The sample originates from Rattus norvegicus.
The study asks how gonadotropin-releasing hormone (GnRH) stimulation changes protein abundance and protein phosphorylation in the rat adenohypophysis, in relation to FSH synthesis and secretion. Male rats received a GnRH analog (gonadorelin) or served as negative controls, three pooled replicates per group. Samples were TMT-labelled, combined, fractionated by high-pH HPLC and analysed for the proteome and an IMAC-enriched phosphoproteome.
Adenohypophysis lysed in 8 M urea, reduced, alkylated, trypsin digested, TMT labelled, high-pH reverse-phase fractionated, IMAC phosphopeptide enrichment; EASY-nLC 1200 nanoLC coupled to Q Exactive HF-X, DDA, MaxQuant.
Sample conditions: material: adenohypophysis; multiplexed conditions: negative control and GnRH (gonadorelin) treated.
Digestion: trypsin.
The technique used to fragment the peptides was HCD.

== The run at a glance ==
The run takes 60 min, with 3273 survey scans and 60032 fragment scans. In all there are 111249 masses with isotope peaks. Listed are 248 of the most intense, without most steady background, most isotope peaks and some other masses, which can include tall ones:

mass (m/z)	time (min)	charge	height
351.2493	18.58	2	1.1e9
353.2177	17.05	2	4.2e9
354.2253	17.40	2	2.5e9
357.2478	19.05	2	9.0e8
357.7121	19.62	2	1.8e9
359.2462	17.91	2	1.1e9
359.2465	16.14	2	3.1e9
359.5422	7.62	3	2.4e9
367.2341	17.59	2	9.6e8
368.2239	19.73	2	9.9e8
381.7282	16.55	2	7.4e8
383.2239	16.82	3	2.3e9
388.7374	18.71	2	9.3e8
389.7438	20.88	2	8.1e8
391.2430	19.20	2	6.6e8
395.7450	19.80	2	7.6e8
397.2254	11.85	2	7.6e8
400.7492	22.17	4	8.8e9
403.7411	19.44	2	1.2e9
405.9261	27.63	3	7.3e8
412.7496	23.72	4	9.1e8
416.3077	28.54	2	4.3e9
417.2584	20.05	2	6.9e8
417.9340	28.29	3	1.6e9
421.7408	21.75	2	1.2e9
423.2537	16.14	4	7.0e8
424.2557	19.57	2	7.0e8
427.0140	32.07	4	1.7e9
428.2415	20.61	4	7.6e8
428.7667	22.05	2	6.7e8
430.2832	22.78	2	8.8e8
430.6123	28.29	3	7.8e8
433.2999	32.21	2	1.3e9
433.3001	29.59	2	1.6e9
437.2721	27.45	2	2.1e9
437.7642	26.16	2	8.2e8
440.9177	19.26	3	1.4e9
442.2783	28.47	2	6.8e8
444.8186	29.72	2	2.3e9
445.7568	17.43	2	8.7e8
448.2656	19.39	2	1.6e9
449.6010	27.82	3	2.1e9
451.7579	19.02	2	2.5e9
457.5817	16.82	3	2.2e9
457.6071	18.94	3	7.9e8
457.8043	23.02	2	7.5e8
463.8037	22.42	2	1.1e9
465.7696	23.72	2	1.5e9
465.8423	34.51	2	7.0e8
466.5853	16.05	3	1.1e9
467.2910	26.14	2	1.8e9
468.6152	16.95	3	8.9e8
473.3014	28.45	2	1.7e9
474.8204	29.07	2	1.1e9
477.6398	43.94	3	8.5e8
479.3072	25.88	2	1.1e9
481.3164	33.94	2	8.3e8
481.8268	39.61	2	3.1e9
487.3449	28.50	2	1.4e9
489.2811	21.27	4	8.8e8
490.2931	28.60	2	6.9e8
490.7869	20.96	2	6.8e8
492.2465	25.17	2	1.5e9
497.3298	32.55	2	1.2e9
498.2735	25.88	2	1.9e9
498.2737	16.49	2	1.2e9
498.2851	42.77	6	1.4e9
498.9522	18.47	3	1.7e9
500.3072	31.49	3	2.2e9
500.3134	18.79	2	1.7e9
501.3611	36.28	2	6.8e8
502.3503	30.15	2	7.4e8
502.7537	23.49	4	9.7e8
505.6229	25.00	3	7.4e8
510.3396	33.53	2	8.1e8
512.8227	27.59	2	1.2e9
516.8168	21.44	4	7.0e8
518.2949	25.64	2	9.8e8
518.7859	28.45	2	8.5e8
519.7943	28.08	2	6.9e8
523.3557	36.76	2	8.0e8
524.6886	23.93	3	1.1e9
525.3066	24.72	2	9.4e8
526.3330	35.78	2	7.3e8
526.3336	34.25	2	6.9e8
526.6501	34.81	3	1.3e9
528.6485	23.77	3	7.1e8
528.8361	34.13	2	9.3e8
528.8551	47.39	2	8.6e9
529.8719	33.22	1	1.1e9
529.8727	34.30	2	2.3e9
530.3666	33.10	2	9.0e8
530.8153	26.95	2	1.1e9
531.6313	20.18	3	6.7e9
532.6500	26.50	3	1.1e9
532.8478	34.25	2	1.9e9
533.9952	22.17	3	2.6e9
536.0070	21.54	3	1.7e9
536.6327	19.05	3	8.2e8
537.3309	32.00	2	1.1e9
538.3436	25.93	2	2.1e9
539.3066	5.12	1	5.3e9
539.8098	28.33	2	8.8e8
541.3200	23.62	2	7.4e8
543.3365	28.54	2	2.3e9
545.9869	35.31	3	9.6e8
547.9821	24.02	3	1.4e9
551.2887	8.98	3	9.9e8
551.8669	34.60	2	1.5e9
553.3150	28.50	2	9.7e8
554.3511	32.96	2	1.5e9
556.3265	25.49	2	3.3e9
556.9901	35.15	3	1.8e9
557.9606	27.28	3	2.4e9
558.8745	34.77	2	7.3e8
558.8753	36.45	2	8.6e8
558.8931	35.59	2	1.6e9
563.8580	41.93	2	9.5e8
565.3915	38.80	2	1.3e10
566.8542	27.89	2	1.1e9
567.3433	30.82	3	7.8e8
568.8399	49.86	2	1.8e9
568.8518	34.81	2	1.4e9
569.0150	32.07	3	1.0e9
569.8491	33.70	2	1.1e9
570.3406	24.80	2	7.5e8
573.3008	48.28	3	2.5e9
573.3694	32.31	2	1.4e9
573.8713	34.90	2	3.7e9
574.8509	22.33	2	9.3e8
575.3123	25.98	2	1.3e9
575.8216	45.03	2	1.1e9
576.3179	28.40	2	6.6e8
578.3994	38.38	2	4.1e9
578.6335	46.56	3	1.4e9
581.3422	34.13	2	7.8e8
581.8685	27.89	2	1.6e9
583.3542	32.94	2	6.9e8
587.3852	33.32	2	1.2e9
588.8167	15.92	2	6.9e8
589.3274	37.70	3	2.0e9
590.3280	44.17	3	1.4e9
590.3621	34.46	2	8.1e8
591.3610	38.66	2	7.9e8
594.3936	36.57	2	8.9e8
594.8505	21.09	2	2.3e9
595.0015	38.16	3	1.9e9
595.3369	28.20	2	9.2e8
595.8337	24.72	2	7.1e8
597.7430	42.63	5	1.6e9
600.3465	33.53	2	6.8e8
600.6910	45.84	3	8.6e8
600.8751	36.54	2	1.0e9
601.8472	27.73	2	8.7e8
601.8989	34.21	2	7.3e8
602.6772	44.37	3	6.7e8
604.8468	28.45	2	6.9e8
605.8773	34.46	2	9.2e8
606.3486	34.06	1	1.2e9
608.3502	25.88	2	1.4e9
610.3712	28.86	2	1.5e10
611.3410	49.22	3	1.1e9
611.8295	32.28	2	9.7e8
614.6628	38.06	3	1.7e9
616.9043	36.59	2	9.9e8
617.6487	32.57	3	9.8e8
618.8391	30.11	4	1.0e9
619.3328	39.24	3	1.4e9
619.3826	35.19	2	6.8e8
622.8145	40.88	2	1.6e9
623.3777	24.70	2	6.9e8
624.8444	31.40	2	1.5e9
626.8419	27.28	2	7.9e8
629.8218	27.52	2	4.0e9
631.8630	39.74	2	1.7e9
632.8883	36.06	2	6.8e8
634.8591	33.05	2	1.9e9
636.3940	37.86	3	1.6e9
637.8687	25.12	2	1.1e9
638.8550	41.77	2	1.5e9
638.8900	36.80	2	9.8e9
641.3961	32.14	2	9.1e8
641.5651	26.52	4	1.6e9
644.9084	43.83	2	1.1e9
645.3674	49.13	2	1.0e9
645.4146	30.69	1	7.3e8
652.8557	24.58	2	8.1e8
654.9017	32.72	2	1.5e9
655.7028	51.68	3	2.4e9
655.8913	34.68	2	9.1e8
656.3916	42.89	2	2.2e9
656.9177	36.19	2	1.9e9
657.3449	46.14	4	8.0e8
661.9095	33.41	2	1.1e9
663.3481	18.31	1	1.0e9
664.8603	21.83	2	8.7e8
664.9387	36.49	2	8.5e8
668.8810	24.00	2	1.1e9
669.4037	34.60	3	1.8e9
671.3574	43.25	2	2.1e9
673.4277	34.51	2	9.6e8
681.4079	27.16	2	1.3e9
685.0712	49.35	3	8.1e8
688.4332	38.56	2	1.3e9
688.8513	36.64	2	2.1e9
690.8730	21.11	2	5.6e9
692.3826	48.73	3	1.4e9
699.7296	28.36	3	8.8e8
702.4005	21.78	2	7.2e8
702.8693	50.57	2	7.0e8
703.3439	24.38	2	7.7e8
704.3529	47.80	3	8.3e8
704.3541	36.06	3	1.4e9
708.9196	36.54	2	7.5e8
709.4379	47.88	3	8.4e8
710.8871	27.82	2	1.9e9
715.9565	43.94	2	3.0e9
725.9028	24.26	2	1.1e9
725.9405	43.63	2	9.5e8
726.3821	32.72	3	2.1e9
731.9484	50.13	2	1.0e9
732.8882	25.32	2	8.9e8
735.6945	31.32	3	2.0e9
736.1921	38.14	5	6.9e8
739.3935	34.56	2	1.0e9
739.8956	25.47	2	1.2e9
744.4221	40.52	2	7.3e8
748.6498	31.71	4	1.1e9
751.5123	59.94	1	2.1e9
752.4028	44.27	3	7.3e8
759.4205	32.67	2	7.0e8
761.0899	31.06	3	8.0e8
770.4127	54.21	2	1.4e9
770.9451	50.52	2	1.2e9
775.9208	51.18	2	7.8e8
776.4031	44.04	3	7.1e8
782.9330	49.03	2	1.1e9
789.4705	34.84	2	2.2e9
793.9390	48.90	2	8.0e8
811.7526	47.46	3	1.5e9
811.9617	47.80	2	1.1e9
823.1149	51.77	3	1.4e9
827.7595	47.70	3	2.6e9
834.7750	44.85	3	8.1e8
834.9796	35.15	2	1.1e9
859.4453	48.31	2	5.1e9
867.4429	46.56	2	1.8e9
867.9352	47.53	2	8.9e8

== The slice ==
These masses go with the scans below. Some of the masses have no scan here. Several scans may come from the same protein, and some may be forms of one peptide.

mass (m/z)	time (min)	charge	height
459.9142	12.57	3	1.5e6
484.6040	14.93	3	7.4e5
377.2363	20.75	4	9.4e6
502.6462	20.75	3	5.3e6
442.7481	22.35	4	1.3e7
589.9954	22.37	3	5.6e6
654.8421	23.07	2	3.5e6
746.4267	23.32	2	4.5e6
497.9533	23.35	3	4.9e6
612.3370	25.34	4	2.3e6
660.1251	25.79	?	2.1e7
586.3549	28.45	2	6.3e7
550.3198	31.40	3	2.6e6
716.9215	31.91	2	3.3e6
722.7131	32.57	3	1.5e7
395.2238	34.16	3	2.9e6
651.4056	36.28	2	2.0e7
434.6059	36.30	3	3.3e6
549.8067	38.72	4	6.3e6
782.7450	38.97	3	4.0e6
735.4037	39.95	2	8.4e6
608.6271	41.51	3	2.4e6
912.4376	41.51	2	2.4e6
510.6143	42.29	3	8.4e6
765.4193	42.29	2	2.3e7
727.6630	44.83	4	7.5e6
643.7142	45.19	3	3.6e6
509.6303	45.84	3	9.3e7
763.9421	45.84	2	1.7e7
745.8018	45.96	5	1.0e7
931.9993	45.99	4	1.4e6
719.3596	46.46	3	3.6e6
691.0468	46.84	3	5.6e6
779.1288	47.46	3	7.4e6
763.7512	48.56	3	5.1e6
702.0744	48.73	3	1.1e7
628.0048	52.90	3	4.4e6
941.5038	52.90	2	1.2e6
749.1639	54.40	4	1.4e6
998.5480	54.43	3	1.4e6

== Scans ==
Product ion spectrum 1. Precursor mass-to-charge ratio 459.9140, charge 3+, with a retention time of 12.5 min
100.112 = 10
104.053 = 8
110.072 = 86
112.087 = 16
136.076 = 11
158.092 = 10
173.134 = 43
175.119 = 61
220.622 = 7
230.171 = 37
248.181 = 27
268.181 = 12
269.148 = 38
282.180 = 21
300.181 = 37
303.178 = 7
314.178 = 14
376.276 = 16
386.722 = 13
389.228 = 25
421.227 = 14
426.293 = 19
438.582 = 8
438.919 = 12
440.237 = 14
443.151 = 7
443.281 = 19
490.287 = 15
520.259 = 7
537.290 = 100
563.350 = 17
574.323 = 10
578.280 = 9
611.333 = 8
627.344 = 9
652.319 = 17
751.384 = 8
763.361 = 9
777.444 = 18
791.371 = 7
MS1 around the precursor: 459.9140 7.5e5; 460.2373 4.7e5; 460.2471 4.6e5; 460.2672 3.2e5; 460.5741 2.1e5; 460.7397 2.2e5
Proposed sequence: [TMT6plex]-M[Oxidation]LHVDPHQR (confidence 0.99)
Protein: Ribosomal protein S6 kinase (Rps6ka3, A0A8I6AR08)
What each peak is:
175.119,y1 +R
303.178,y2 +Q
440.237,y3 +H
220.622,y3 2+
537.290,y4 +P
269.148,y4 2+
652.319,y5 +D
751.384,y6 +V
490.287,b2 +[TMT6plex]-M[Oxidation]L
627.344,b3 +H
314.178,b3 2+
421.227,b5 2+ +VD
158.092,y1-NH3
520.259,y4-NH3
426.293,b2-CH4SO
563.350,b3-CH4SO
777.444,b5-CH4SO
438.582,precursor-CH4SO 3+
104.053,imm M
110.072,imm H
112.087,imm R-NH3
230.171,tag ion
438.919,precursor-CH4SO 3+ isotope

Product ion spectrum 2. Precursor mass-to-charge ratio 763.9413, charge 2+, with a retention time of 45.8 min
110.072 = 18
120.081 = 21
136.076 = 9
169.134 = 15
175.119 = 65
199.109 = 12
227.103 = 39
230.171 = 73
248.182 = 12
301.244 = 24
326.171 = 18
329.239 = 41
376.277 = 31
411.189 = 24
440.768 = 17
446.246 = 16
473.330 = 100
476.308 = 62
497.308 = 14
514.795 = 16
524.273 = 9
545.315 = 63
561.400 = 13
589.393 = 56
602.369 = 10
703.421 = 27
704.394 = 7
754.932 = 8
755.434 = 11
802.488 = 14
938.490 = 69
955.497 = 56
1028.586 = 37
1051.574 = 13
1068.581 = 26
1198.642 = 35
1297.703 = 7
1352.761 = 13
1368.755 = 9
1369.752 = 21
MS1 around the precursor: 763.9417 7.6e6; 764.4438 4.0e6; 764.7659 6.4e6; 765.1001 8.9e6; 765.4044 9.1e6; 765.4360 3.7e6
Proposed sequence: [TMT6plex]-VFIPHGLIMDR (confidence 0.99)
Protein: Hypoxanthine-guanine phosphoribosyltransferase (Hprt1, P27605)
What each peak is:
175.119,y1 +R
938.490,y8
1051.574,y9 +I
1198.642,y10 +F
329.239,b1 +[TMT6plex]-V
476.308,b2 +F
589.393,b3 +I
440.768,b6 2+ +PHG
497.308,b7 2+ +L
1352.761,b10 +IMD
301.244,a1
561.400,a3
754.932,precursor-H2O 2+
755.434,precursor-NH3 2+
110.072,imm H
120.081,imm F
230.171,tag ion
Probably co-isolated: [TMT6plex]-SEVPPTDIPVPEVTEPK[TMT6plex] (3+, m/z 764.77): y1 376.277, b2 446.246, y2 473.330, b3 545.315, y3 602.369, y4 703.421, y5 802.488, b7 955.497, y7 1028.586, b8 1068.581

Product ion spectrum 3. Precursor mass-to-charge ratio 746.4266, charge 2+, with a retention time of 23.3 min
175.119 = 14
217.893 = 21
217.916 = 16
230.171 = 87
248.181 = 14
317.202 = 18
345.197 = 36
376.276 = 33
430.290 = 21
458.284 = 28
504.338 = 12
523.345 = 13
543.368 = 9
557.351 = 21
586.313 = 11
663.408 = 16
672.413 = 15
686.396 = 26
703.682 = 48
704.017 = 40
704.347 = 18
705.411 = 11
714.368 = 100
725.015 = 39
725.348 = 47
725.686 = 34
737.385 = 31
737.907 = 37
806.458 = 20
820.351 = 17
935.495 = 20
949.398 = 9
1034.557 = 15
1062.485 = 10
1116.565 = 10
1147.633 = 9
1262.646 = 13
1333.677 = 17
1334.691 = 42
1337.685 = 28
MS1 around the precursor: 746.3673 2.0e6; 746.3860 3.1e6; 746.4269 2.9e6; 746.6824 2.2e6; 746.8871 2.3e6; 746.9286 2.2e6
Proposed sequence: [TMT6plex]-DIVETSNQK[TMT6plex] (confidence 0.99)
Protein: Cap-specific mRNA (nucleoside-2'-O-)-methyltransferase 1 (Cmtr1, Q5U2Z5)
What each peak is:
376.276,y1 +K[TMT6plex]
504.338,y2 +Q
705.411,y4 +SN
806.458,y5 +T
935.495,y6 +E
1034.557,y7 +V
1147.633,y8 +I
345.197,b1 +[TMT6plex]-D
458.284,b2 +I
557.351,b3 +V
686.396,b4 +E
1116.565,b8
317.202,a1
430.290,a2
737.907,precursor-NH3 2+
230.171,tag ion
Probably co-isolated: [TMT6plex]-SLLEGEGSSGGGGR (2+, m/z 746.39): y1 175.119, b3 543.368, b4 672.413, y10 820.351, y11 949.398, y12 1062.485

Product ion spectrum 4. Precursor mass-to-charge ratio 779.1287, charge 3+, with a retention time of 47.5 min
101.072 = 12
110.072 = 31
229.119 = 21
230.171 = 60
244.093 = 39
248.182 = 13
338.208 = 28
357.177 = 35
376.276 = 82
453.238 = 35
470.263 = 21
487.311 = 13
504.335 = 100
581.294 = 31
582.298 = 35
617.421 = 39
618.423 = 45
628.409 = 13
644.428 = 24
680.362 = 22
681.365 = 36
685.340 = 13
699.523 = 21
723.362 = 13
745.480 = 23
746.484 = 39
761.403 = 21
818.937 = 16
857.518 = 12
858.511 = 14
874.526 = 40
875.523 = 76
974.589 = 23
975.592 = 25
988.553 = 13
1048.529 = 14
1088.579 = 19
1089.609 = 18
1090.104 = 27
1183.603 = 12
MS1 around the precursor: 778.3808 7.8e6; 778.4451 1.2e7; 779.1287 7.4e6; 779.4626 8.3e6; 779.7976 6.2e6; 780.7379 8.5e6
Proposed sequence: [TMT6plex]-MFTNPLDSSGK[TMT6plex]PLLK[TMT6plex] (confidence 0.80)
Protein: Cap-specific mRNA (nucleoside-2'-O-)-methyltransferase 1 (Cmtr1, Q5U2Z5), if the peptide is right
What each peak is:
376.276,y1 +K[TMT6plex]
644.428,y8 2+
723.362,b4
1048.529,b7 +PLD
818.937,b11 2+
230.171,tag ion

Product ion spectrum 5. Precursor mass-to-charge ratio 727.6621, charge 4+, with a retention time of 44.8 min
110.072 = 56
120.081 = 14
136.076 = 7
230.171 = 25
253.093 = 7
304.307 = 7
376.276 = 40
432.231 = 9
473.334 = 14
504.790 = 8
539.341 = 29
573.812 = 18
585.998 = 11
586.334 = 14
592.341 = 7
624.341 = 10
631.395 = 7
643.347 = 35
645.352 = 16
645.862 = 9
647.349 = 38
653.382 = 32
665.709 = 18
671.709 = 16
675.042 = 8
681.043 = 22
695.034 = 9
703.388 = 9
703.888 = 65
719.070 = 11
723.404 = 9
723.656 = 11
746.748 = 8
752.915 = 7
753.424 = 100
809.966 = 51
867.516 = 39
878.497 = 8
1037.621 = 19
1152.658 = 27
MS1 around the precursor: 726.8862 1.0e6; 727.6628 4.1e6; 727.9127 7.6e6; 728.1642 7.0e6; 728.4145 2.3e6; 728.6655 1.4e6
Proposed sequence: [TMT6plex]-SDK[TMT6plex]NNEFIVIHN[Deamidated]GIITNYK[TMT6plex] (confidence 0.99)
Protein: Glutamine--fructose-6-phosphate aminotransferase [isomerizing] 1 (Gfpt1, P82808)
What each peak is:
376.276,y1 +K[TMT6plex]
539.341,y2 +Y
653.382,y3 +N
867.516,y5 +IT
1037.621,y7 +GI
1152.658,y8 +N[Deamidated]
645.352,y9 2+ +H
432.231,b2 +[TMT6plex]-SD
573.812,b6 2+
647.349,b7 2+ +F
703.888,b8 2+ +I
753.424,b9 2+ +V
809.966,b10 2+ +I
878.497,b11 2+ +H
585.998,b11 3+
624.341,b12 3+ +N[Deamidated]
643.347,b13 3+ +G
681.043,b14 3+ +I
723.404,precursor-NH3 4+
253.093,HN[Deamidated] internal
110.072,imm H
120.081,imm F
136.076,imm Y
230.171,tag ion
586.334,b11 3+ isotope
723.656,precursor-NH3 4+ isotope

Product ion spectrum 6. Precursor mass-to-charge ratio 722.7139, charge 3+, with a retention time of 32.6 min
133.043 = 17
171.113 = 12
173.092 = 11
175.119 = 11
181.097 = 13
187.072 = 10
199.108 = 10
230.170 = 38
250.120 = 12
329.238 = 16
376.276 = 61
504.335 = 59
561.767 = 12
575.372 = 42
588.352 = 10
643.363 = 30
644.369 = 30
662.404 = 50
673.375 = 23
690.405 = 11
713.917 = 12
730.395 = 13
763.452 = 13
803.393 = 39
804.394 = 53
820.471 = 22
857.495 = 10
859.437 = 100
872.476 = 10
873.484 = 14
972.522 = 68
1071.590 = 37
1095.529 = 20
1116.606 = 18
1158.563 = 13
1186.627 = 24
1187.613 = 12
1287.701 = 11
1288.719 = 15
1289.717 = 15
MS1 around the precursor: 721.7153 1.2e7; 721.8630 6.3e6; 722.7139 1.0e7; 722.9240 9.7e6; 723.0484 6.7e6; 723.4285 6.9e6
Proposed sequence: [TMT6plex]-LNSEGELVDC[Carbamidomethyl]GTSAQK[TMT6plex] (confidence 0.99)
Protein: Sepiapterin reductase (Spr, P18297)
What each peak is:
376.276,y1 +K[TMT6plex]
504.335,y2 +Q
575.372,y3 +A
662.404,y4 +S
763.452,y5 +T
820.471,y6 +G
1095.529,y8 +DC[Carbamidomethyl]
673.375,b4
730.395,b5 +G
859.437,b6 +E
972.522,b7 +L
1071.590,b8 +V
1186.627,b9 +D
803.393,y13-NH3 2+
187.072,EG internal
133.043,imm C(cam)
230.170,tag ion

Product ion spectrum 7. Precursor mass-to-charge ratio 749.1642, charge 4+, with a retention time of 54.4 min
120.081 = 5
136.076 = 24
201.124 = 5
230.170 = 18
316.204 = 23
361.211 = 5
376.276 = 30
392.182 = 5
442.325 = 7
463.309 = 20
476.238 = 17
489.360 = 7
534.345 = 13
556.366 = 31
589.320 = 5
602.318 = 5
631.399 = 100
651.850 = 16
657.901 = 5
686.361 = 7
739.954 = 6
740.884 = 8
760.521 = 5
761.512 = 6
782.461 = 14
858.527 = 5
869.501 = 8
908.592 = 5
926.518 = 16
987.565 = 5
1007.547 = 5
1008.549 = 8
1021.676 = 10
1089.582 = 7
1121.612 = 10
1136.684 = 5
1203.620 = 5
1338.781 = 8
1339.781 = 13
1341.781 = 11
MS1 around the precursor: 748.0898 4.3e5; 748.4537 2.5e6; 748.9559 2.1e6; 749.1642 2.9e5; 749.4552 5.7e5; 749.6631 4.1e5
Proposed sequence: [TMT6plex]-LVNPESGYNVSLLYDLENLPASK[TMT6plex] (confidence 0.99)
Protein: Actin-related protein 2/3 complex subunit 2 (Arpc2, P85970)
What each peak is:
376.276,y1 +K[TMT6plex]
463.309,y2 +S
534.345,y3 +A
631.399,y4 +P
316.204,y4 2+
858.527,y6 +NL
987.565,y7 +E
442.325,b2 +[TMT6plex]-LV
556.366,b3 +N
782.461,b5 +PE
869.501,b6 +S
926.518,b7 +G
1089.582,b8 +Y
1203.620,b9 +N
201.124,SL internal
392.182,LYD internal
136.076,imm Y
230.170,tag ion

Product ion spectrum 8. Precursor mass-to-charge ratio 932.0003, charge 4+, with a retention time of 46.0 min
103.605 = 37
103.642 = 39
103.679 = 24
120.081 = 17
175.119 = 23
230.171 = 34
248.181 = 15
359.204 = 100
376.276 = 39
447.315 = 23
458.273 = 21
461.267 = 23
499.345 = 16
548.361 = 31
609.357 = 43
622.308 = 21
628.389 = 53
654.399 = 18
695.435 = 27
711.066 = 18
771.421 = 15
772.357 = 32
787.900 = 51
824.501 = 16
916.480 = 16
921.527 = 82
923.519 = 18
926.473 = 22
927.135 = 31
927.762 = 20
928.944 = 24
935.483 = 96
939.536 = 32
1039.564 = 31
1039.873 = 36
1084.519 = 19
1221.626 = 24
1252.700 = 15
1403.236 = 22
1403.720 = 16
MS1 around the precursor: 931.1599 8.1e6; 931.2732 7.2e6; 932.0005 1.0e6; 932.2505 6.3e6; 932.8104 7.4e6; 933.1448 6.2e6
Proposed sequence: [TMT6plex]-EIHPPFK[TMT6plex]PATGRPEDTFYFDPEFTAK[TMT6plex] (confidence 0.90)
Protein: Ribosomal protein S6 kinase (Rps6ka3, A0A8I6AR08)
What each peak is:
376.276,y1 +K[TMT6plex]
447.315,y2 +A
548.361,y3 +T
695.435,y4 +F
921.527,y6 +PE
461.267,y6 2+
609.357,b3 +[TMT6plex]-EIH
654.399,b7 2+
711.066,b15 3+
935.483,b20 3+
120.081,imm F
230.171,tag ion

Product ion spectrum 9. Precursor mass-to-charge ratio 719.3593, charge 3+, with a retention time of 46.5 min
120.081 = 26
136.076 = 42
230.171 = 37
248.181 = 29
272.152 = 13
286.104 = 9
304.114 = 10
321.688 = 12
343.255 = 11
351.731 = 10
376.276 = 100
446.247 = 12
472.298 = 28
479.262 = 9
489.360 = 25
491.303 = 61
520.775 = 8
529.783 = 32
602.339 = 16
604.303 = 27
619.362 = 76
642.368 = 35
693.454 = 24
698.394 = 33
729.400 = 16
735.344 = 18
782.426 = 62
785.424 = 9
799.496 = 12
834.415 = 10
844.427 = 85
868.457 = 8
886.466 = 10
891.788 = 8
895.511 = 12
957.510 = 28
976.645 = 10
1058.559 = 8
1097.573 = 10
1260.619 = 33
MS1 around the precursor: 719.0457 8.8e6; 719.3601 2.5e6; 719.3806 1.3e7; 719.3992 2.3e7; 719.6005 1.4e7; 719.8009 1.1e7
Proposed sequence: [TMT6plex]-IPDTETLC[Carbamidomethyl]YVMPSSSAR (confidence 0.90)
Protein: G/T mismatch-specific thymine DNA glycosylase (Tdg, A0A096MK32)
What each peak is:
604.303,y6
735.344,y7 +M
834.415,y8 +V
343.255,b1 +[TMT6plex]-I
785.424,b5
886.466,b6 +T
868.457,b6-H2O
136.076,imm Y
230.171,tag ion
Probably co-isolated: [TMT6plex]-ESPVSDLTSDLYQDK[TMT6plex] (3+, m/z 719.05): y1 376.276, b2 446.247, y2 491.303, y3 619.362, b4 642.368, b5 729.400, y4 782.426, b6 844.427, y5 895.511, b7 957.510, b8 1058.559, y7 1097.573, b10 1260.619

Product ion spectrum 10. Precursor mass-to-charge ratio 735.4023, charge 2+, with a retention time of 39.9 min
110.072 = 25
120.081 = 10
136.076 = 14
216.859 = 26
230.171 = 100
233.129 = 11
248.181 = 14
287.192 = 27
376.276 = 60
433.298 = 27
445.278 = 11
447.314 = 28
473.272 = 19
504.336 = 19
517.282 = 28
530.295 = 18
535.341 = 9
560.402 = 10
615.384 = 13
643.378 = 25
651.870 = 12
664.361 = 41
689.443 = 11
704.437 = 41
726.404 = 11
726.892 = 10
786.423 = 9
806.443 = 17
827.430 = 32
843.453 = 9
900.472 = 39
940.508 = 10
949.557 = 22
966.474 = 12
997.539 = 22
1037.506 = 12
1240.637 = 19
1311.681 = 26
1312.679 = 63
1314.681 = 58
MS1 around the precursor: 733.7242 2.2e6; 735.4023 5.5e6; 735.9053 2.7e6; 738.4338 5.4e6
Proposed sequence: [TMT6plex]-GWGLYC[Carbamidomethyl]AGK[TMT6plex] (confidence 0.99)
Protein: Sepiapterin reductase (Spr, P18297)
What each peak is:
376.276,y1 +K[TMT6plex]
433.298,y2 +G
504.336,y3 +A
664.361,y4 +C[Carbamidomethyl]
827.430,y5 +Y
940.508,y6 +L
997.539,y7 +G
287.192,b1 +[TMT6plex]-G
473.272,b2 +W
530.295,b3 +G
643.378,b4 +L
806.443,b5 +Y
966.474,b6 +C[Carbamidomethyl]
1037.506,b7 +A
445.278,a2
615.384,a4
726.404,precursor-H2O 2+
726.892,precursor-NH3 2+
136.076,imm Y
230.171,tag ion

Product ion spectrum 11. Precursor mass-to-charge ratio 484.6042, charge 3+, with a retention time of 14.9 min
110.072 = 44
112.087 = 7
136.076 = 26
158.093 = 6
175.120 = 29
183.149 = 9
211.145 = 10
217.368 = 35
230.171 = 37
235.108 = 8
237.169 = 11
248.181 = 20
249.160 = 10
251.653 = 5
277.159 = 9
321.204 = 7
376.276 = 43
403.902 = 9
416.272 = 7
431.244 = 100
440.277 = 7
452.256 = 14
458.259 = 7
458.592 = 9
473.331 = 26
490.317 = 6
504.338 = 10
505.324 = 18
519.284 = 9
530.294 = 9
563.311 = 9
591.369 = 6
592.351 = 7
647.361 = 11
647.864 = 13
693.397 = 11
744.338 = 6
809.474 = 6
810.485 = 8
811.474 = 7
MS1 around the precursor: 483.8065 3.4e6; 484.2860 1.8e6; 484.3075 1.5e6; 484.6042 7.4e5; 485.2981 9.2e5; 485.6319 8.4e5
Proposed sequence: [TMT6plex]-SVM[Oxidation]NTSNPK[TMT6plex] (confidence 0.98)
Protein: Probable phospholipid-transporting ATPase IIB (Atp9b, D4ABB8)
What each peak is:
376.276,y1 +K[TMT6plex]
473.331,y2 +P
237.169,y2 2+
416.272,b2 +[TMT6plex]-SV
563.311,b3 +M[Oxidation]
230.171,tag ion

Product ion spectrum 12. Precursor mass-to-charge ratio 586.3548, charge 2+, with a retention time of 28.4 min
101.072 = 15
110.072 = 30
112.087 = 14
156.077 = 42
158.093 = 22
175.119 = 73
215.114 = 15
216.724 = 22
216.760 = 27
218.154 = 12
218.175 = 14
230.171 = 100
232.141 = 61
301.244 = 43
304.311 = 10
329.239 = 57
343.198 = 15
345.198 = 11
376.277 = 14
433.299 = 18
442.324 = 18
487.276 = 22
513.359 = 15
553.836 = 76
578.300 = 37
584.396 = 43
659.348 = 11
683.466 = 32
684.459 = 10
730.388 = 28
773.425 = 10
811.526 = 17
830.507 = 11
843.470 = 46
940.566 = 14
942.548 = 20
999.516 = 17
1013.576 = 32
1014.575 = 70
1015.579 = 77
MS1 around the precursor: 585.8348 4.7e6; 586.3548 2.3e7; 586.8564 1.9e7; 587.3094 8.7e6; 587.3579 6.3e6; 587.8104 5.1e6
Proposed sequence: [TMT6plex]-VLAAVQEGR (confidence 0.99)
Protein: Retinoic acid receptor responder (Tazarotene induced) 1 (Rarres1, Q58NB7)
What each peak is:
175.119,y1 +R
232.141,y2 +G
659.348,y6
730.388,y7 +A
843.470,y8 +L
329.239,b1 +[TMT6plex]-V
442.324,b2 +L
513.359,b3 +A
584.396,b4 +A
683.466,b5 +V
811.526,b6 +Q
940.566,b7 +E
158.093,y1-NH3
215.114,y2-NH3
301.244,a1
101.072,imm Q
112.087,imm R-NH3
230.171,tag ion

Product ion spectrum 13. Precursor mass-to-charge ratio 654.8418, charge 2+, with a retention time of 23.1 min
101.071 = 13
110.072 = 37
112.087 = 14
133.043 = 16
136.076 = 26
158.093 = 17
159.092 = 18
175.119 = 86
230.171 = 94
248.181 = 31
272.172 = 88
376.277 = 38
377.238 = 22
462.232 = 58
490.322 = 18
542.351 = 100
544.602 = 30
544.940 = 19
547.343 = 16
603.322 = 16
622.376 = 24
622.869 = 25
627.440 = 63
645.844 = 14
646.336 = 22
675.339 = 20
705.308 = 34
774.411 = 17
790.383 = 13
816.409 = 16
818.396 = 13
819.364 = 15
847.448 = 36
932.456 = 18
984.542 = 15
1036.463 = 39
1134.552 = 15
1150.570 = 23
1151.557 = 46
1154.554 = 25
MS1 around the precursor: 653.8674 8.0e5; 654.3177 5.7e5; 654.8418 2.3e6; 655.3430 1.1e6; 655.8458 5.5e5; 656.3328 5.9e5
Proposed sequence: [TMT6plex]-FINQDSAER (confidence 0.99)
Protein: Meiosis regulator and mRNA stability factor 1 (Marf1, Q8VIG2)
What each peak is:
175.119,y1 +R
462.232,y4 +SAE
705.308,y6 +QD
819.364,y7 +N
932.456,y8 +I
377.238,b1 +[TMT6plex]-F
490.322,b2 +I
847.448,b5 +NQD
1134.552,b8 +SAE
158.093,y1-NH3
645.844,precursor-H2O 2+
646.336,precursor-NH3 2+
101.071,imm Q
112.087,imm R-NH3
230.171,tag ion

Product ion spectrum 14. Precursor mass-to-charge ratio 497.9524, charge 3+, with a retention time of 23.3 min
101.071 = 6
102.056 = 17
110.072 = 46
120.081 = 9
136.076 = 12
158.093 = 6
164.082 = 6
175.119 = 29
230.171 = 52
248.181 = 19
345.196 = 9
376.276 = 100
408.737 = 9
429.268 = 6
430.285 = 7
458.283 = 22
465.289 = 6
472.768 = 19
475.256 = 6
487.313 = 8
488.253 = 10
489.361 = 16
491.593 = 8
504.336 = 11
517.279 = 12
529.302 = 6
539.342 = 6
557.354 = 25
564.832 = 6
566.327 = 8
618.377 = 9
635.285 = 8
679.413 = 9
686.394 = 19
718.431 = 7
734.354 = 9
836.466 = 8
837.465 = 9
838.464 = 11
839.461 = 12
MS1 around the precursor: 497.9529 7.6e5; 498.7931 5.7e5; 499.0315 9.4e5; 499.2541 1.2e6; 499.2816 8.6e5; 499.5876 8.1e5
The same neutral mass as scan 3, at another charge and at about the same time. The peaks in common include scan 3's b1, b2, b3, b4, y1 and y2.
Proposed sequence: [TMT6plex]-DIVETSNQK[TMT6plex] (confidence 0.99)
Protein: Cap-specific mRNA (nucleoside-2'-O-)-methyltransferase 1 (Cmtr1, Q5U2Z5)
What each peak is:
376.276,y1 +K[TMT6plex]
504.336,y2 +Q
618.377,y3 +N
345.196,b1 +[TMT6plex]-D
458.283,b2 +I
557.354,b3 +V
686.394,b4 +E
487.313,y2-NH3
539.342,b3-H2O
430.285,a2
101.071,imm Q
102.056,imm E
230.171,tag ion

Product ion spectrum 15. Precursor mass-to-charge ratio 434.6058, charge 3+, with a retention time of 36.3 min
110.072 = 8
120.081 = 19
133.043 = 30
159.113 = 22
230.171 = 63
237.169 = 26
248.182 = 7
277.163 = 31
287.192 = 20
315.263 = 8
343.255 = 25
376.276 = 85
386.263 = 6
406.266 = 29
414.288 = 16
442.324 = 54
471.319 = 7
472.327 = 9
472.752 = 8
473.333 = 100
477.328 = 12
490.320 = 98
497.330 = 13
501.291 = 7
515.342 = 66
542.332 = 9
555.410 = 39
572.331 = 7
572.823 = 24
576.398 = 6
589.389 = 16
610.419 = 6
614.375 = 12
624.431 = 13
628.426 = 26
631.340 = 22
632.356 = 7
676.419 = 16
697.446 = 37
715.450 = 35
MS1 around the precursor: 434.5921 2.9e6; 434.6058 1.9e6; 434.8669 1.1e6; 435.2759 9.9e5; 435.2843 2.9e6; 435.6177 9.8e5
Proposed sequence: [TMT6plex]-LVLC[Carbamidomethyl]NPK[TMT6plex] (confidence 0.99)
Protein: TNF receptor-associated factor (Traf3, A0A0G2K7X2)
What each peak is:
376.276,y1 +K[TMT6plex]
473.333,y2 +P
237.169,y2 2+
343.255,b1 +[TMT6plex]-L
442.324,b2 +V
555.410,b3 +L
715.450,b4 +C[Carbamidomethyl]
315.263,a1
133.043,imm C(cam)
230.171,tag ion

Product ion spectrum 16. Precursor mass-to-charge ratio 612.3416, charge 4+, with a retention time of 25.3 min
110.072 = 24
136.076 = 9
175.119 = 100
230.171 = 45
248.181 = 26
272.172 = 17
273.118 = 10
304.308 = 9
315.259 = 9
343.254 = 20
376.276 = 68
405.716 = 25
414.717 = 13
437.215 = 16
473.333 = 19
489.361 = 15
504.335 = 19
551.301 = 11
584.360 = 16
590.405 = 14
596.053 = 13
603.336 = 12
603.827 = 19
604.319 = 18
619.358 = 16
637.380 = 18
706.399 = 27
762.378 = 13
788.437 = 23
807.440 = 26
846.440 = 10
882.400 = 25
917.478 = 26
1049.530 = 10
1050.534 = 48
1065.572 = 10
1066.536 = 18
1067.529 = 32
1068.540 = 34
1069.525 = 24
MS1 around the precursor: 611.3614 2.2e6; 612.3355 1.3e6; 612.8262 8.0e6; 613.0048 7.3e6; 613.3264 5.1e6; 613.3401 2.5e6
Proposed sequence: QGRPVVIC[Carbamidomethyl]DK[TMT6plex]EDTETIK[TMT6plex] (confidence 0.90)
Protein: Glutamine--fructose-6-phosphate aminotransferase [isomerizing] 1 (Gfpt1, P82808)
What each peak is:
376.276,y1 +K[TMT6plex]
489.361,y2 +I
590.405,y3 +T
637.380,b6
619.358,b6-H2O
230.171,tag ion

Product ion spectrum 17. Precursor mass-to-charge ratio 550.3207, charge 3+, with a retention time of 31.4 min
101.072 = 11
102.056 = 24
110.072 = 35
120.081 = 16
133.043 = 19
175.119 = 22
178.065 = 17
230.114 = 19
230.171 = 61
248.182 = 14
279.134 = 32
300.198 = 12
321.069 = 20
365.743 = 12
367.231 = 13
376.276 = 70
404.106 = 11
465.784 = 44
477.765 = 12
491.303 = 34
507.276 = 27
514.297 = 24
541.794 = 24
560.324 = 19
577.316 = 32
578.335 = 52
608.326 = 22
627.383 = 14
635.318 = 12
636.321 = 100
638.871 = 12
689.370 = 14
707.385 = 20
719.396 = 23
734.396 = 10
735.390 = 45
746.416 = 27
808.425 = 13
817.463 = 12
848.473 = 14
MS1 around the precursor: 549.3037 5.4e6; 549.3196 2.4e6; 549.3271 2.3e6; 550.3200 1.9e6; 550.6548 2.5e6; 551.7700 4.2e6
Proposed sequence: no peptide assigned

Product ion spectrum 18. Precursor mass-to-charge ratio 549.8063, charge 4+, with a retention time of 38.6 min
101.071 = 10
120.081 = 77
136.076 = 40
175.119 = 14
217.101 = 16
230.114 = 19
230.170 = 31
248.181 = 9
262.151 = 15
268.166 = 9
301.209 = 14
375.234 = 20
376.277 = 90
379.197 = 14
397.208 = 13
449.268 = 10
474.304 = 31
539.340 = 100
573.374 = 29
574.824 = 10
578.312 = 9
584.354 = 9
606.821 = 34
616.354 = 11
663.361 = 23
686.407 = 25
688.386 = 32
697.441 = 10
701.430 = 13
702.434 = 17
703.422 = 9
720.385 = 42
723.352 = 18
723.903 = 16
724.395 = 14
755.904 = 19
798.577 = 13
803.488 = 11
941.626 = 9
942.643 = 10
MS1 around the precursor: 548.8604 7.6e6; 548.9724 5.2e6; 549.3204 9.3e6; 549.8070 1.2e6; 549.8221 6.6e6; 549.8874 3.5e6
Proposed sequence: [TMT6plex]-M[Oxidation]YK[TMT6plex]EEGLNAFYK[TMT6plex] (confidence 0.99)
Protein: Solute carrier family 25 member 3 (Slc25a3, P16036)
What each peak is:
376.277,y1 +K[TMT6plex]
539.340,y2 +Y
686.407,y3 +F
449.268,b3 2+ +[TMT6plex]-M[Oxidation]YK[TMT6plex]
578.312,b5 2+ +EE
606.821,b6 2+ +G
663.361,b7 2+ +L
720.385,b8 2+ +N
755.904,b9 2+ +A
616.354,K[TMT6plex]EE internal
120.081,imm F
136.076,imm Y
230.170,tag ion

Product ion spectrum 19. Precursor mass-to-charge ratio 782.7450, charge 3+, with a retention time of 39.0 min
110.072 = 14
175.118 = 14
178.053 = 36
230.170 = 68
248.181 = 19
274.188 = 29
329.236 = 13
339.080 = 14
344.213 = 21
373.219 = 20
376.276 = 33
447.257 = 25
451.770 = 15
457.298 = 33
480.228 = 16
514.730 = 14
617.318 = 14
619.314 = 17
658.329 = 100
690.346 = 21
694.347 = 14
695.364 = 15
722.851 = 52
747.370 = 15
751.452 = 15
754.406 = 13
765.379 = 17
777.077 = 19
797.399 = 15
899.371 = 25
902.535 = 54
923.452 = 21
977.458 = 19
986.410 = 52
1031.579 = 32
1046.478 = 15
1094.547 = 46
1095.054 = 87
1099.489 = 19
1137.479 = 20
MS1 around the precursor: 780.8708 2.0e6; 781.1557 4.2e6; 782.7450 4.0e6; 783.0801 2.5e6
Proposed sequence: no reliable match

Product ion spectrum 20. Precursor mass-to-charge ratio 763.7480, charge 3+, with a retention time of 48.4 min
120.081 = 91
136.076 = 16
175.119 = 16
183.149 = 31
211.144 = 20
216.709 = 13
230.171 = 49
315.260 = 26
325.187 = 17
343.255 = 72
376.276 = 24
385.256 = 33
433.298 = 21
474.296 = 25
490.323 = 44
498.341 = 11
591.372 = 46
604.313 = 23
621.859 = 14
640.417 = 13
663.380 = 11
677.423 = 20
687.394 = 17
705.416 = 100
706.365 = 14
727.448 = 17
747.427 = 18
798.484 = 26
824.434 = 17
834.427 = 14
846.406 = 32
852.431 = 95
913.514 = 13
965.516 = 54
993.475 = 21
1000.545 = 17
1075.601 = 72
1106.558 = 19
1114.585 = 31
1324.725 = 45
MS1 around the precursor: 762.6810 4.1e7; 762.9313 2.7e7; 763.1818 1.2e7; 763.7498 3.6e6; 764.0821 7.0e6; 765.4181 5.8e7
Proposed sequence: [TMT6plex]-TSADTFIPLNSDASAALPLR (confidence 0.99)
Protein: Pituitary-specific positive transcription factor 1 (Pou1f1, P10037)
What each peak is:
175.119,y1 +R
385.256,y3 +PL
498.341,y4 +L
640.417,y6 +AA
727.448,y7 +S
798.484,y8 +A
913.514,y9 +D
1000.545,y10 +S
1114.585,y11 +N
1324.725,y13 +PL
604.313,b4
852.431,b6 +TF
965.516,b7 +I
834.427,b6-H2O
824.434,a6
325.187,PLN internal
120.081,imm F
230.171,tag ion

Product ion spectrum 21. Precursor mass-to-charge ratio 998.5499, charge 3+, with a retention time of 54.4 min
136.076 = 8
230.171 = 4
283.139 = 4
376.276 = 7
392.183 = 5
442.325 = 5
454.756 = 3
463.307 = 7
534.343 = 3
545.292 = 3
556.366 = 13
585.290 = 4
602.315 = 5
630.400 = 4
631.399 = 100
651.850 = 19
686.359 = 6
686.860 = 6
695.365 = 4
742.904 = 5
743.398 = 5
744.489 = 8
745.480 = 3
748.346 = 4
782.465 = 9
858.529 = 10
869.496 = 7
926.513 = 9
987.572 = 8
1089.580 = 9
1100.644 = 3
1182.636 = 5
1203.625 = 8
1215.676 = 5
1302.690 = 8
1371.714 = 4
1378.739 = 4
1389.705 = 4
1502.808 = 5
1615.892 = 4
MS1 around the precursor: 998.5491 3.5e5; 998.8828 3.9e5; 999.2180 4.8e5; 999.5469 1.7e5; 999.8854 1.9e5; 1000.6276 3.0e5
Same neutral mass as scan 7, at another charge and at about the same time. The peaks in common include that scan's b8, b9, y1, y2, y3, y4, y6 and y7.
Proposed sequence: [TMT6plex]-LVNPESGYNVSLLYDLENLPASK[TMT6plex] (confidence 0.99)
Protein: Actin-related protein 2/3 complex subunit 2 (Arpc2, P85970)
What each peak is:
376.276,y1 +K[TMT6plex]
463.307,y2 +S
534.343,y3 +A
631.399,y4 +P
744.489,y5 +L
858.529,y6 +N
987.572,y7 +E
1100.644,y8 +L
1215.676,y9 +D
1378.739,y10 +Y
442.325,b2 +[TMT6plex]-LV
556.366,b3 +N
782.465,b5 +PE
869.496,b6 +S
926.513,b7 +G
1089.580,b8 +Y
1203.625,b9 +N
1302.690,b10 +V
1389.705,b11 +S
1502.808,b12 +L
1615.892,b13 +L
1371.714,b11-H2O
392.183,LYD internal
136.076,imm Y
230.171,tag ion

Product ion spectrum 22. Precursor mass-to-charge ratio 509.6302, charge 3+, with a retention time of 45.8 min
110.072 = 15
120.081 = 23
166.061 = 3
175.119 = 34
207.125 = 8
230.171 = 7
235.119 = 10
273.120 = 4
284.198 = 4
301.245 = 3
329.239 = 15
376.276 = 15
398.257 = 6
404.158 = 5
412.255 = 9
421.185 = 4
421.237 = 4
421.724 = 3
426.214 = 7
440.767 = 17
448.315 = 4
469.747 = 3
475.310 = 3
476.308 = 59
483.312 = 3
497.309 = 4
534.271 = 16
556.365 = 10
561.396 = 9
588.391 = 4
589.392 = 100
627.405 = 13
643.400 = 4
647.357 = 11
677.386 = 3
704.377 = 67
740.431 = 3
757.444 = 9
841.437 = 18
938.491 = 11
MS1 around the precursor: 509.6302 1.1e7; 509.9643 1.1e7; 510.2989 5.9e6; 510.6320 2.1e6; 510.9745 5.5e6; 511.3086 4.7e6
Same neutral mass as scan 2, in a different charge state and at about the same time. The peaks in common include scan 2's b1, b2, b3, b6 2+, b7 2+, y1 and y8.
Proposed sequence: [TMT6plex]-VFIPHGLIMDR (confidence 0.99)
Protein: Hypoxanthine-guanine phosphoribosyltransferase (Hprt1, P27605)
What each peak is:
175.119,y1 +R
421.185,y3 +MD
534.271,y4 +I
647.357,y5 +L
704.377,y6 +G
841.437,y7 +H
938.491,y8 +P
469.747,y8 2+
329.239,b1 +[TMT6plex]-V
476.308,b2 +F
589.392,b3 +I
412.255,b5 2+ +PH
440.767,b6 2+ +G
497.309,b7 2+ +L
273.120,y2-NH3
404.158,y3-NH3
301.245,a1
448.315,a2
561.396,a3
207.125,PH-CO internal
235.119,PH internal
284.198,GLI internal
110.072,imm H
120.081,imm F
230.171,tag ion

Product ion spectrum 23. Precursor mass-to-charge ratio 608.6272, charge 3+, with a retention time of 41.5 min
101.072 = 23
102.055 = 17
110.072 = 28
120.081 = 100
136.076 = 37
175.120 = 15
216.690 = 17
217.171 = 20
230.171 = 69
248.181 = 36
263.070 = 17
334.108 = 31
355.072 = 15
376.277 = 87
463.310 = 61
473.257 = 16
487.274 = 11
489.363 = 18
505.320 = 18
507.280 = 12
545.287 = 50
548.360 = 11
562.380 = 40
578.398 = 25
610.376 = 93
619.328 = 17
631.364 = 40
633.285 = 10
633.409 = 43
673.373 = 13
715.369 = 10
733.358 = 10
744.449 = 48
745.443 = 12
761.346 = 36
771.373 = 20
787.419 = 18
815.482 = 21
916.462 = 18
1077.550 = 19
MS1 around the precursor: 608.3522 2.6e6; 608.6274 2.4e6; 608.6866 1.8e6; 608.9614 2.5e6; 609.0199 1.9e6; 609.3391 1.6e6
Proposed sequence: [TMT6plex]-NEC[Carbamidomethyl]QFEELPC[Carbamidomethyl]LR (confidence 0.99)
Protein: TNF receptor-associated factor (Traf3, A0A0G2K7X2)
What each peak is:
175.120,y1 +R
545.287,y4 +PC[Carbamidomethyl]L
787.419,y6 +EL
916.462,y7 +E
473.257,b2 +[TMT6plex]-NE
633.285,b3 +C[Carbamidomethyl]
761.346,b4 +Q
101.072,imm Q
102.055,imm E
120.081,imm F
230.171,tag ion
Probably co-isolated: [TMT6plex]-TNSVIAM[Oxidation]DLAVSK[TMT6plex] (3+, m/z 608.35): y1 376.277, y2 463.310, y3 562.380, b4 631.364, b5 744.449, b6 815.482, b8 1077.550

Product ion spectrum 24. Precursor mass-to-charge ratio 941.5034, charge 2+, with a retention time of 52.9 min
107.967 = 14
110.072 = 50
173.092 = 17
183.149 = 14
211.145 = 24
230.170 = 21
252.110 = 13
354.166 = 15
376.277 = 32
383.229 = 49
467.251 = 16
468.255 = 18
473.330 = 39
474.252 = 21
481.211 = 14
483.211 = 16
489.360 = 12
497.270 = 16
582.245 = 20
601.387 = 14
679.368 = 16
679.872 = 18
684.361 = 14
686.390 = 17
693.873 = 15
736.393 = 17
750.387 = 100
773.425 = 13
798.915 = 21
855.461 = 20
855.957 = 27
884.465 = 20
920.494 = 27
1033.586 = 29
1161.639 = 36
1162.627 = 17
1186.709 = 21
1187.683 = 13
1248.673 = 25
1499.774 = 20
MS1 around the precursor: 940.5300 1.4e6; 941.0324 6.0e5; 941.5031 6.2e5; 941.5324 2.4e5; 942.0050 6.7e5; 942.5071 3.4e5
Proposed sequence: [TMT6plex]-EDVLSFIQSHNPLGP (confidence 0.99)
Protein: Cap-specific mRNA (nucleoside-2'-O-)-methyltransferase 1 (Cmtr1, Q5U2Z5)
What each peak is:
173.092,y2 +GP
383.229,y4 +PL
497.270,y5 +N
686.390,b4
773.425,b5 +S
920.494,b6 +F
1033.586,b7 +I
1161.639,b8 +Q
1248.673,b9 +S
1499.774,b11 +HN
750.387,b11 2+
798.915,b12 2+ +P
855.461,b13 2+ +L
684.361,b10-H2O 2+
183.149,PL-CO internal
211.145,PL internal
252.110,HN internal
110.072,imm H
230.170,tag ion
855.957,b13 2+ isotope

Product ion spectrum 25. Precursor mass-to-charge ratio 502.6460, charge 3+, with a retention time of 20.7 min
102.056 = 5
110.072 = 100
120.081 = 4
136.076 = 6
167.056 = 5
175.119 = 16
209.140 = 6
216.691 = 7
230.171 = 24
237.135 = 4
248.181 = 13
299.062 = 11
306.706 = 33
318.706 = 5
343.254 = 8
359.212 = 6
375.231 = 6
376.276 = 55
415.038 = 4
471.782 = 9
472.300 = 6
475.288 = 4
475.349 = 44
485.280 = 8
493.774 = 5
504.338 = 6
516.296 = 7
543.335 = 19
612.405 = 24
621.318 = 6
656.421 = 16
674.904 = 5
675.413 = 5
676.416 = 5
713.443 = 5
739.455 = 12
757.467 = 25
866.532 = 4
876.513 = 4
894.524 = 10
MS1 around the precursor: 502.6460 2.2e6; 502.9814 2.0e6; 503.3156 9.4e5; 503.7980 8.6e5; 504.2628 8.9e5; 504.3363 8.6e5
Proposed sequence: [TMT6plex]-EIAITHHVK[TMT6plex] (confidence 0.99)
Protein: Ribosomal protein S6 kinase (Rps6ka3, A0A8I6AR08)
What each peak is:
376.276,y1 +K[TMT6plex]
475.349,y2 +V
612.405,y3 +H
306.706,y3 2+
375.231,y4 2+ +H
359.212,b1 +[TMT6plex]-E
472.300,b2 +I
543.335,b3 +A
656.421,b4 +I
757.467,b5 +T
894.524,b6 +H
516.296,b7 2+ +H
739.455,b5-H2O
876.513,b6-H2O
866.532,a6
209.140,HV-CO internal
237.135,HV internal
102.056,imm E
110.072,imm H
230.171,tag ion

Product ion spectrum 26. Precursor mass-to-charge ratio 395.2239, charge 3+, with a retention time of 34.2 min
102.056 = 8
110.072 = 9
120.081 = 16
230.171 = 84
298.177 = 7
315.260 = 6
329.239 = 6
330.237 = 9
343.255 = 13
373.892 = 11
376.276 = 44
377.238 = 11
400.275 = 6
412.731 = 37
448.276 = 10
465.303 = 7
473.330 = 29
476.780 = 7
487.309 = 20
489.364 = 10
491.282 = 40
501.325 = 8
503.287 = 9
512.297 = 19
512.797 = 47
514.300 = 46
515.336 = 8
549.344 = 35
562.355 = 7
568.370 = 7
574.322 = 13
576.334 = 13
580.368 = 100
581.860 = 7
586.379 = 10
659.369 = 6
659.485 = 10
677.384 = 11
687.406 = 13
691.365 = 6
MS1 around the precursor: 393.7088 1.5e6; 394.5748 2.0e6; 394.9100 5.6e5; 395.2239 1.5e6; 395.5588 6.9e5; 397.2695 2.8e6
Proposed sequence: none found

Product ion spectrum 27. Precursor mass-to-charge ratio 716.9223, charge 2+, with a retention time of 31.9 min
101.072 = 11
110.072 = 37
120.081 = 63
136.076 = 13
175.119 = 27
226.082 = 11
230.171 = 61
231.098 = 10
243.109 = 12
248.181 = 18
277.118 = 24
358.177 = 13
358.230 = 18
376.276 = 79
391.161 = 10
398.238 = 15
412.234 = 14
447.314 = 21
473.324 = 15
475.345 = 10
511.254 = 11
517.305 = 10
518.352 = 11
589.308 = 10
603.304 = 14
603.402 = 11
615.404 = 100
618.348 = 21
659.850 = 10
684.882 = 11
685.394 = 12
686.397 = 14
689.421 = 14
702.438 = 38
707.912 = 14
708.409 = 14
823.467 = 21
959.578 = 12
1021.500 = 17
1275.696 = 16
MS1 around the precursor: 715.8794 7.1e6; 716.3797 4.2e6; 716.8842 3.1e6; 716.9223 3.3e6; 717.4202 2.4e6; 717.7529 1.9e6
Proposed sequence: [TMT6plex]-QVSVALSSGSIR (confidence 0.60); else [TMT6plex]-GAAGSGRRDK[TMT6plex] (confidence 0.05)
Protein: NudC domain containing 3 (Nudcd3, A0A8I6A4I4), if the peptide is right
What each peak is (top candidate):
175.119,y1 +R
358.230,b1 +[TMT6plex]-Q
707.912,precursor-H2O 2+
708.409,precursor-NH3 2+
101.072,imm Q
230.171,tag ion

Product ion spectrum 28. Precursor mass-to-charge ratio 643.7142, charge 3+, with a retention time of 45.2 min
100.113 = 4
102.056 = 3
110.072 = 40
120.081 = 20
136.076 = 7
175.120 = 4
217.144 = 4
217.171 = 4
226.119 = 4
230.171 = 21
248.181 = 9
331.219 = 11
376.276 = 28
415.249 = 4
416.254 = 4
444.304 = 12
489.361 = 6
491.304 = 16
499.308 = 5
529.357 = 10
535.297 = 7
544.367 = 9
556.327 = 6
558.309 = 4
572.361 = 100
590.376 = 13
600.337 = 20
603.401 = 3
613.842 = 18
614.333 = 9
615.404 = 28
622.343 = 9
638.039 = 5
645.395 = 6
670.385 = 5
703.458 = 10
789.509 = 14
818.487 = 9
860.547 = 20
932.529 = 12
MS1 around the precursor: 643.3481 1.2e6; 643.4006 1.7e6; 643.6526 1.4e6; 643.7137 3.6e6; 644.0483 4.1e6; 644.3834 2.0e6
Proposed sequence: [TMT6plex]-TVVLFAHNDLVDK[TMT6plex] (confidence 0.99)
Protein: DNA replication licensing factor MCM4 (Mcm4, A6JSR9)
What each peak is:
376.276,y1 +K[TMT6plex]
491.304,y2 +D
590.376,y3 +V
703.458,y4 +L
818.487,y5 +D
932.529,y6 +N
535.297,y7 2+ +H
331.219,b1 +[TMT6plex]-T
529.357,b3 +VV
789.509,b5 +LF
860.547,b6 +A
499.308,b7 2+ +H
556.327,b8 2+ +N
613.842,b9 2+ +D
670.385,b10 2+ +L
572.361,y3-H2O
638.039,precursor-NH3 3+
110.072,imm H
120.081,imm F
230.171,tag ion

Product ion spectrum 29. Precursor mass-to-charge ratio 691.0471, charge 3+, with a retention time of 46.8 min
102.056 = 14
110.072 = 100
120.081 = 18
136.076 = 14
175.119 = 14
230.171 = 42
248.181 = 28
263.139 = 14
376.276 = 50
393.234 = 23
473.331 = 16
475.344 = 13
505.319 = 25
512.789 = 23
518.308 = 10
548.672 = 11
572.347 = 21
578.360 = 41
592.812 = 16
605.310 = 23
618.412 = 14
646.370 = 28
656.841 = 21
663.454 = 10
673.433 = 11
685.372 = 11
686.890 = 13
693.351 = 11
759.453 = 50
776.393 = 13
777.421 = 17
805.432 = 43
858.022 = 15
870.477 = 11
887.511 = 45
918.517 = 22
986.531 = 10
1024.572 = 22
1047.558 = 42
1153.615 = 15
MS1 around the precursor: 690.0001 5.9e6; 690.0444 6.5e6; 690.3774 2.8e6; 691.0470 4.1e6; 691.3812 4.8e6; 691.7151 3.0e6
Proposed sequence: [TMT6plex]-YPDSILEHQIQVRPF (confidence 0.99)
Protein: DNA replication licensing factor MCM4 (Mcm4, A6JSR9)
What each peak is:
263.139,y2 +PF
518.308,y4 +VR
646.370,y5 +Q
759.453,y6 +I
887.511,y7 +Q
1024.572,y8 +H
512.789,y8 2+
1153.615,y9 +E
393.234,b1 +[TMT6plex]-Y
605.310,b3 +PD
805.432,b5 +SI
918.517,b6 +L
1047.558,b7 +E
592.812,b8 2+ +H
656.841,b9 2+ +Q
777.421,b11 2+ +IQ
870.477,y7-NH3
685.372,precursor-NH3 3+
102.056,imm E
110.072,imm H
120.081,imm F
136.076,imm Y
230.171,tag ion

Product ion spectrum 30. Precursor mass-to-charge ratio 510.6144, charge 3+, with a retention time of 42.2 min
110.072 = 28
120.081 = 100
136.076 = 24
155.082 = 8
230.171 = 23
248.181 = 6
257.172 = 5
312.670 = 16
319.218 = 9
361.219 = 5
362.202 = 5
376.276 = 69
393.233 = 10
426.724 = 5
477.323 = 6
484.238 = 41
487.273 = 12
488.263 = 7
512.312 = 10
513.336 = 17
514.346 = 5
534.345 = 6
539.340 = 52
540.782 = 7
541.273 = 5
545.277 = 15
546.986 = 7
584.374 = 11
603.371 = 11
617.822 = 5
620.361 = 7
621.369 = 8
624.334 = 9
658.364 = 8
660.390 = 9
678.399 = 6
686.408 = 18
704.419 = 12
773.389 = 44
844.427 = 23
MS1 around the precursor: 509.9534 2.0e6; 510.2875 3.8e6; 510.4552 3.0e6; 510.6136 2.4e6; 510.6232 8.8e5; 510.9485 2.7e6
Compared with scan 18, the neutral mass is about 666.37 Da lighter. Shared peaks include scan 18's y1, y2 and y3.
Proposed sequence: [TMT6plex]-EEGLN[Deamidated]AFYK[TMT6plex] (confidence 0.99)
Protein: Solute carrier family 25 member 3 (Slc25a3, P16036)
What each peak is:
376.276,y1 +K[TMT6plex]
539.340,y2 +Y
686.408,y3 +F
545.277,b3 +[TMT6plex]-EEG
658.364,b4 +L
773.389,b5 +N[Deamidated]
844.427,b6 +A
120.081,imm F
136.076,imm Y
230.171,tag ion

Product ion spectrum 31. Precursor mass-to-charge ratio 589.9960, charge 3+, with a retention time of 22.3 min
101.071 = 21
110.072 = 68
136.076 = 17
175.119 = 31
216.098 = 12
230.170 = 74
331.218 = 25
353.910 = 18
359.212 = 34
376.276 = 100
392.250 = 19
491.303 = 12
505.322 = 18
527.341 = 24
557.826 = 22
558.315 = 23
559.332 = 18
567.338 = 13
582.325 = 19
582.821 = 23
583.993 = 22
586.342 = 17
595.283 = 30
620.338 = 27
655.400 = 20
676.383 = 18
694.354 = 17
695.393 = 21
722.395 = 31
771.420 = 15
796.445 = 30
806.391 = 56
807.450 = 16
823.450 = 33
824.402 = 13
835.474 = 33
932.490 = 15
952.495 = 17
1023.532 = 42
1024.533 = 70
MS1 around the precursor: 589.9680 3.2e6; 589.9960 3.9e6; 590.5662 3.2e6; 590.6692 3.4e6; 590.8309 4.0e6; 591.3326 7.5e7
Proposed sequence: [TMT6plex]-TVEYLHTQGVVHR (confidence 0.99)
Protein: Ribosomal protein S6 kinase (Rps6ka3, A0A8I6AR08)
What each peak is:
175.119,y1 +R
567.338,y5
695.393,y6 +Q
796.445,y7 +T
331.218,b1 +[TMT6plex]-T
559.332,b3 +VE
722.395,b4 +Y
835.474,b5 +L
583.993,precursor-H2O 3+
101.071,imm Q
110.072,imm H
136.076,imm Y
230.170,tag ion

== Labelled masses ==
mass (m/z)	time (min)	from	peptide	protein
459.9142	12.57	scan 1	[TMT6plex]-M[Oxidation]LHVDPHQR	Rps6ka3
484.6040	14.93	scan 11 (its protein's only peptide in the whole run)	[TMT6plex]-SVM[Oxidation]NTSNPK[TMT6plex]	Atp9b (rests on one peptide)
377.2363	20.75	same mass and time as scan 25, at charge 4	[TMT6plex]-EIAITHHVK[TMT6plex]	Rps6ka3
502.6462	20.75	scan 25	[TMT6plex]-EIAITHHVK[TMT6plex]	Rps6ka3
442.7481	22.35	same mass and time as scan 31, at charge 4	[TMT6plex]-TVEYLHTQGVVHR	Rps6ka3
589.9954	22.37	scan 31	[TMT6plex]-TVEYLHTQGVVHR	Rps6ka3
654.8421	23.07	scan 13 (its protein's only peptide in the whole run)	[TMT6plex]-FINQDSAER	Marf1 (rests on one peptide)
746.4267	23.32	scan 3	[TMT6plex]-DIVETSNQK[TMT6plex]	Cmtr1
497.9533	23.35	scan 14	[TMT6plex]-DIVETSNQK[TMT6plex]	Cmtr1
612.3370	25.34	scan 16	QGRPVVIC[Carbamidomethyl]DK[TMT6plex]EDTETIK[TMT6plex]	Gfpt1
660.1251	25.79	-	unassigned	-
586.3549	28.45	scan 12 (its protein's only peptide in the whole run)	[TMT6plex]-VLAAVQEGR	Rarres1 (rests on one peptide)
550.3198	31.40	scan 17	unassigned	-
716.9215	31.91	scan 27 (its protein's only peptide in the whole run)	[TMT6plex]-QVSVALSSGSIR (uncertain)	Nudcd3, if the peptide is right (rests on one peptide)
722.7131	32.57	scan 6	[TMT6plex]-LNSEGELVDC[Carbamidomethyl]GTSAQK[TMT6plex]	Spr
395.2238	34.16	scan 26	unassigned	-
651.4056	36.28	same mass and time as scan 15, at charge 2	[TMT6plex]-LVLC[Carbamidomethyl]NPK[TMT6plex]	Traf3
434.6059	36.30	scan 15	[TMT6plex]-LVLC[Carbamidomethyl]NPK[TMT6plex]	Traf3
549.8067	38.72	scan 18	[TMT6plex]-M[Oxidation]YK[TMT6plex]EEGLNAFYK[TMT6plex]	Slc25a3
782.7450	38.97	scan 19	unassigned	-
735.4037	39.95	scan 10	[TMT6plex]-GWGLYC[Carbamidomethyl]AGK[TMT6plex]	Spr
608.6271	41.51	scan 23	[TMT6plex]-NEC[Carbamidomethyl]QFEELPC[Carbamidomethyl]LR	Traf3
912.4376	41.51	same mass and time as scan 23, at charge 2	[TMT6plex]-NEC[Carbamidomethyl]QFEELPC[Carbamidomethyl]LR	Traf3
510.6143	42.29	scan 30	[TMT6plex]-EEGLN[Deamidated]AFYK[TMT6plex]	Slc25a3
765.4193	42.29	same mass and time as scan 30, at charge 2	[TMT6plex]-EEGLN[Deamidated]AFYK[TMT6plex]	Slc25a3
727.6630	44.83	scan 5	[TMT6plex]-SDK[TMT6plex]NNEFIVIHN[Deamidated]GIITNYK[TMT6plex]	Gfpt1
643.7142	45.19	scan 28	[TMT6plex]-TVVLFAHNDLVDK[TMT6plex]	Mcm4
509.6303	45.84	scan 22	[TMT6plex]-VFIPHGLIMDR	Hprt1
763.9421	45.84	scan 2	[TMT6plex]-VFIPHGLIMDR	Hprt1
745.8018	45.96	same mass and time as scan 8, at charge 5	[TMT6plex]-EIHPPFK[TMT6plex]PATGRPEDTFYFDPEFTAK[TMT6plex]	Rps6ka3
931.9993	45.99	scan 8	[TMT6plex]-EIHPPFK[TMT6plex]PATGRPEDTFYFDPEFTAK[TMT6plex]	Rps6ka3
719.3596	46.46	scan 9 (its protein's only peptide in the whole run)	[TMT6plex]-IPDTETLC[Carbamidomethyl]YVMPSSSAR	Tdg (rests on one peptide)
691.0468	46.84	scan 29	[TMT6plex]-YPDSILEHQIQVRPF	Mcm4
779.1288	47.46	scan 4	[TMT6plex]-MFTNPLDSSGK[TMT6plex]PLLK[TMT6plex] (uncertain)	Cmtr1, if the peptide is right
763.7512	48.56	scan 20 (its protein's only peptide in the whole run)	[TMT6plex]-TSADTFIPLNSDASAALPLR	Pou1f1 (rests on one peptide)
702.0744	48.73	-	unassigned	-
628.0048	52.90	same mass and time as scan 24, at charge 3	[TMT6plex]-EDVLSFIQSHNPLGP	Cmtr1
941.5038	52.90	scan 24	[TMT6plex]-EDVLSFIQSHNPLGP	Cmtr1
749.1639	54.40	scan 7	[TMT6plex]-LVNPESGYNVSLLYDLENLPASK[TMT6plex]	Arpc2
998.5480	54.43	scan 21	[TMT6plex]-LVNPESGYNVSLLYDLENLPASK[TMT6plex]	Arpc2

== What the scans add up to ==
- Scans 1, 8, 25 and 31: 4 peptides of Ribosomal protein S6 kinase (Rps6ka3, A0A8I6AR08). These scans cover residues 61-69, 351-376, 538-550 and 671-679 of its 752 residues.
- Scans 3, 14 and 24: 2 peptides of Cap-specific mRNA (nucleoside-2'-O-)-methyltransferase 1 (Cmtr1, Q5U2Z5). These scans cover residues 114-122 and 823-837 of its 837 residues. Scan 4 may belong here too.
- Scans 5 and 16: 2 peptides of Glutamine--fructose-6-phosphate aminotransferase [isomerizing] 1 (Gfpt1, P82808). These scans cover residues 112-130 and 613-629 of its 681 residues.
- Scans 6 and 10: 2 peptides of Sepiapterin reductase (Spr, P18297). These scans cover residues 167-175 and 226-241 of its 262 residues.
- Scans 15 and 23: 2 peptides of TNF receptor-associated factor (Traf3, A0A0G2K7X2). These scans cover residues 100-106 and 181-192 of its 610 residues.
- Scans 18 and 30: 2 peptides of Solute carrier family 25 member 3 (Slc25a3, P16036). These scans cover residues 201-212 of its 356 residues.
- Scans 28 and 29: 2 peptides of DNA replication licensing factor MCM4 (Mcm4, A6JSR9). These scans cover residues 248-262 and 368-380 of its 862 residues.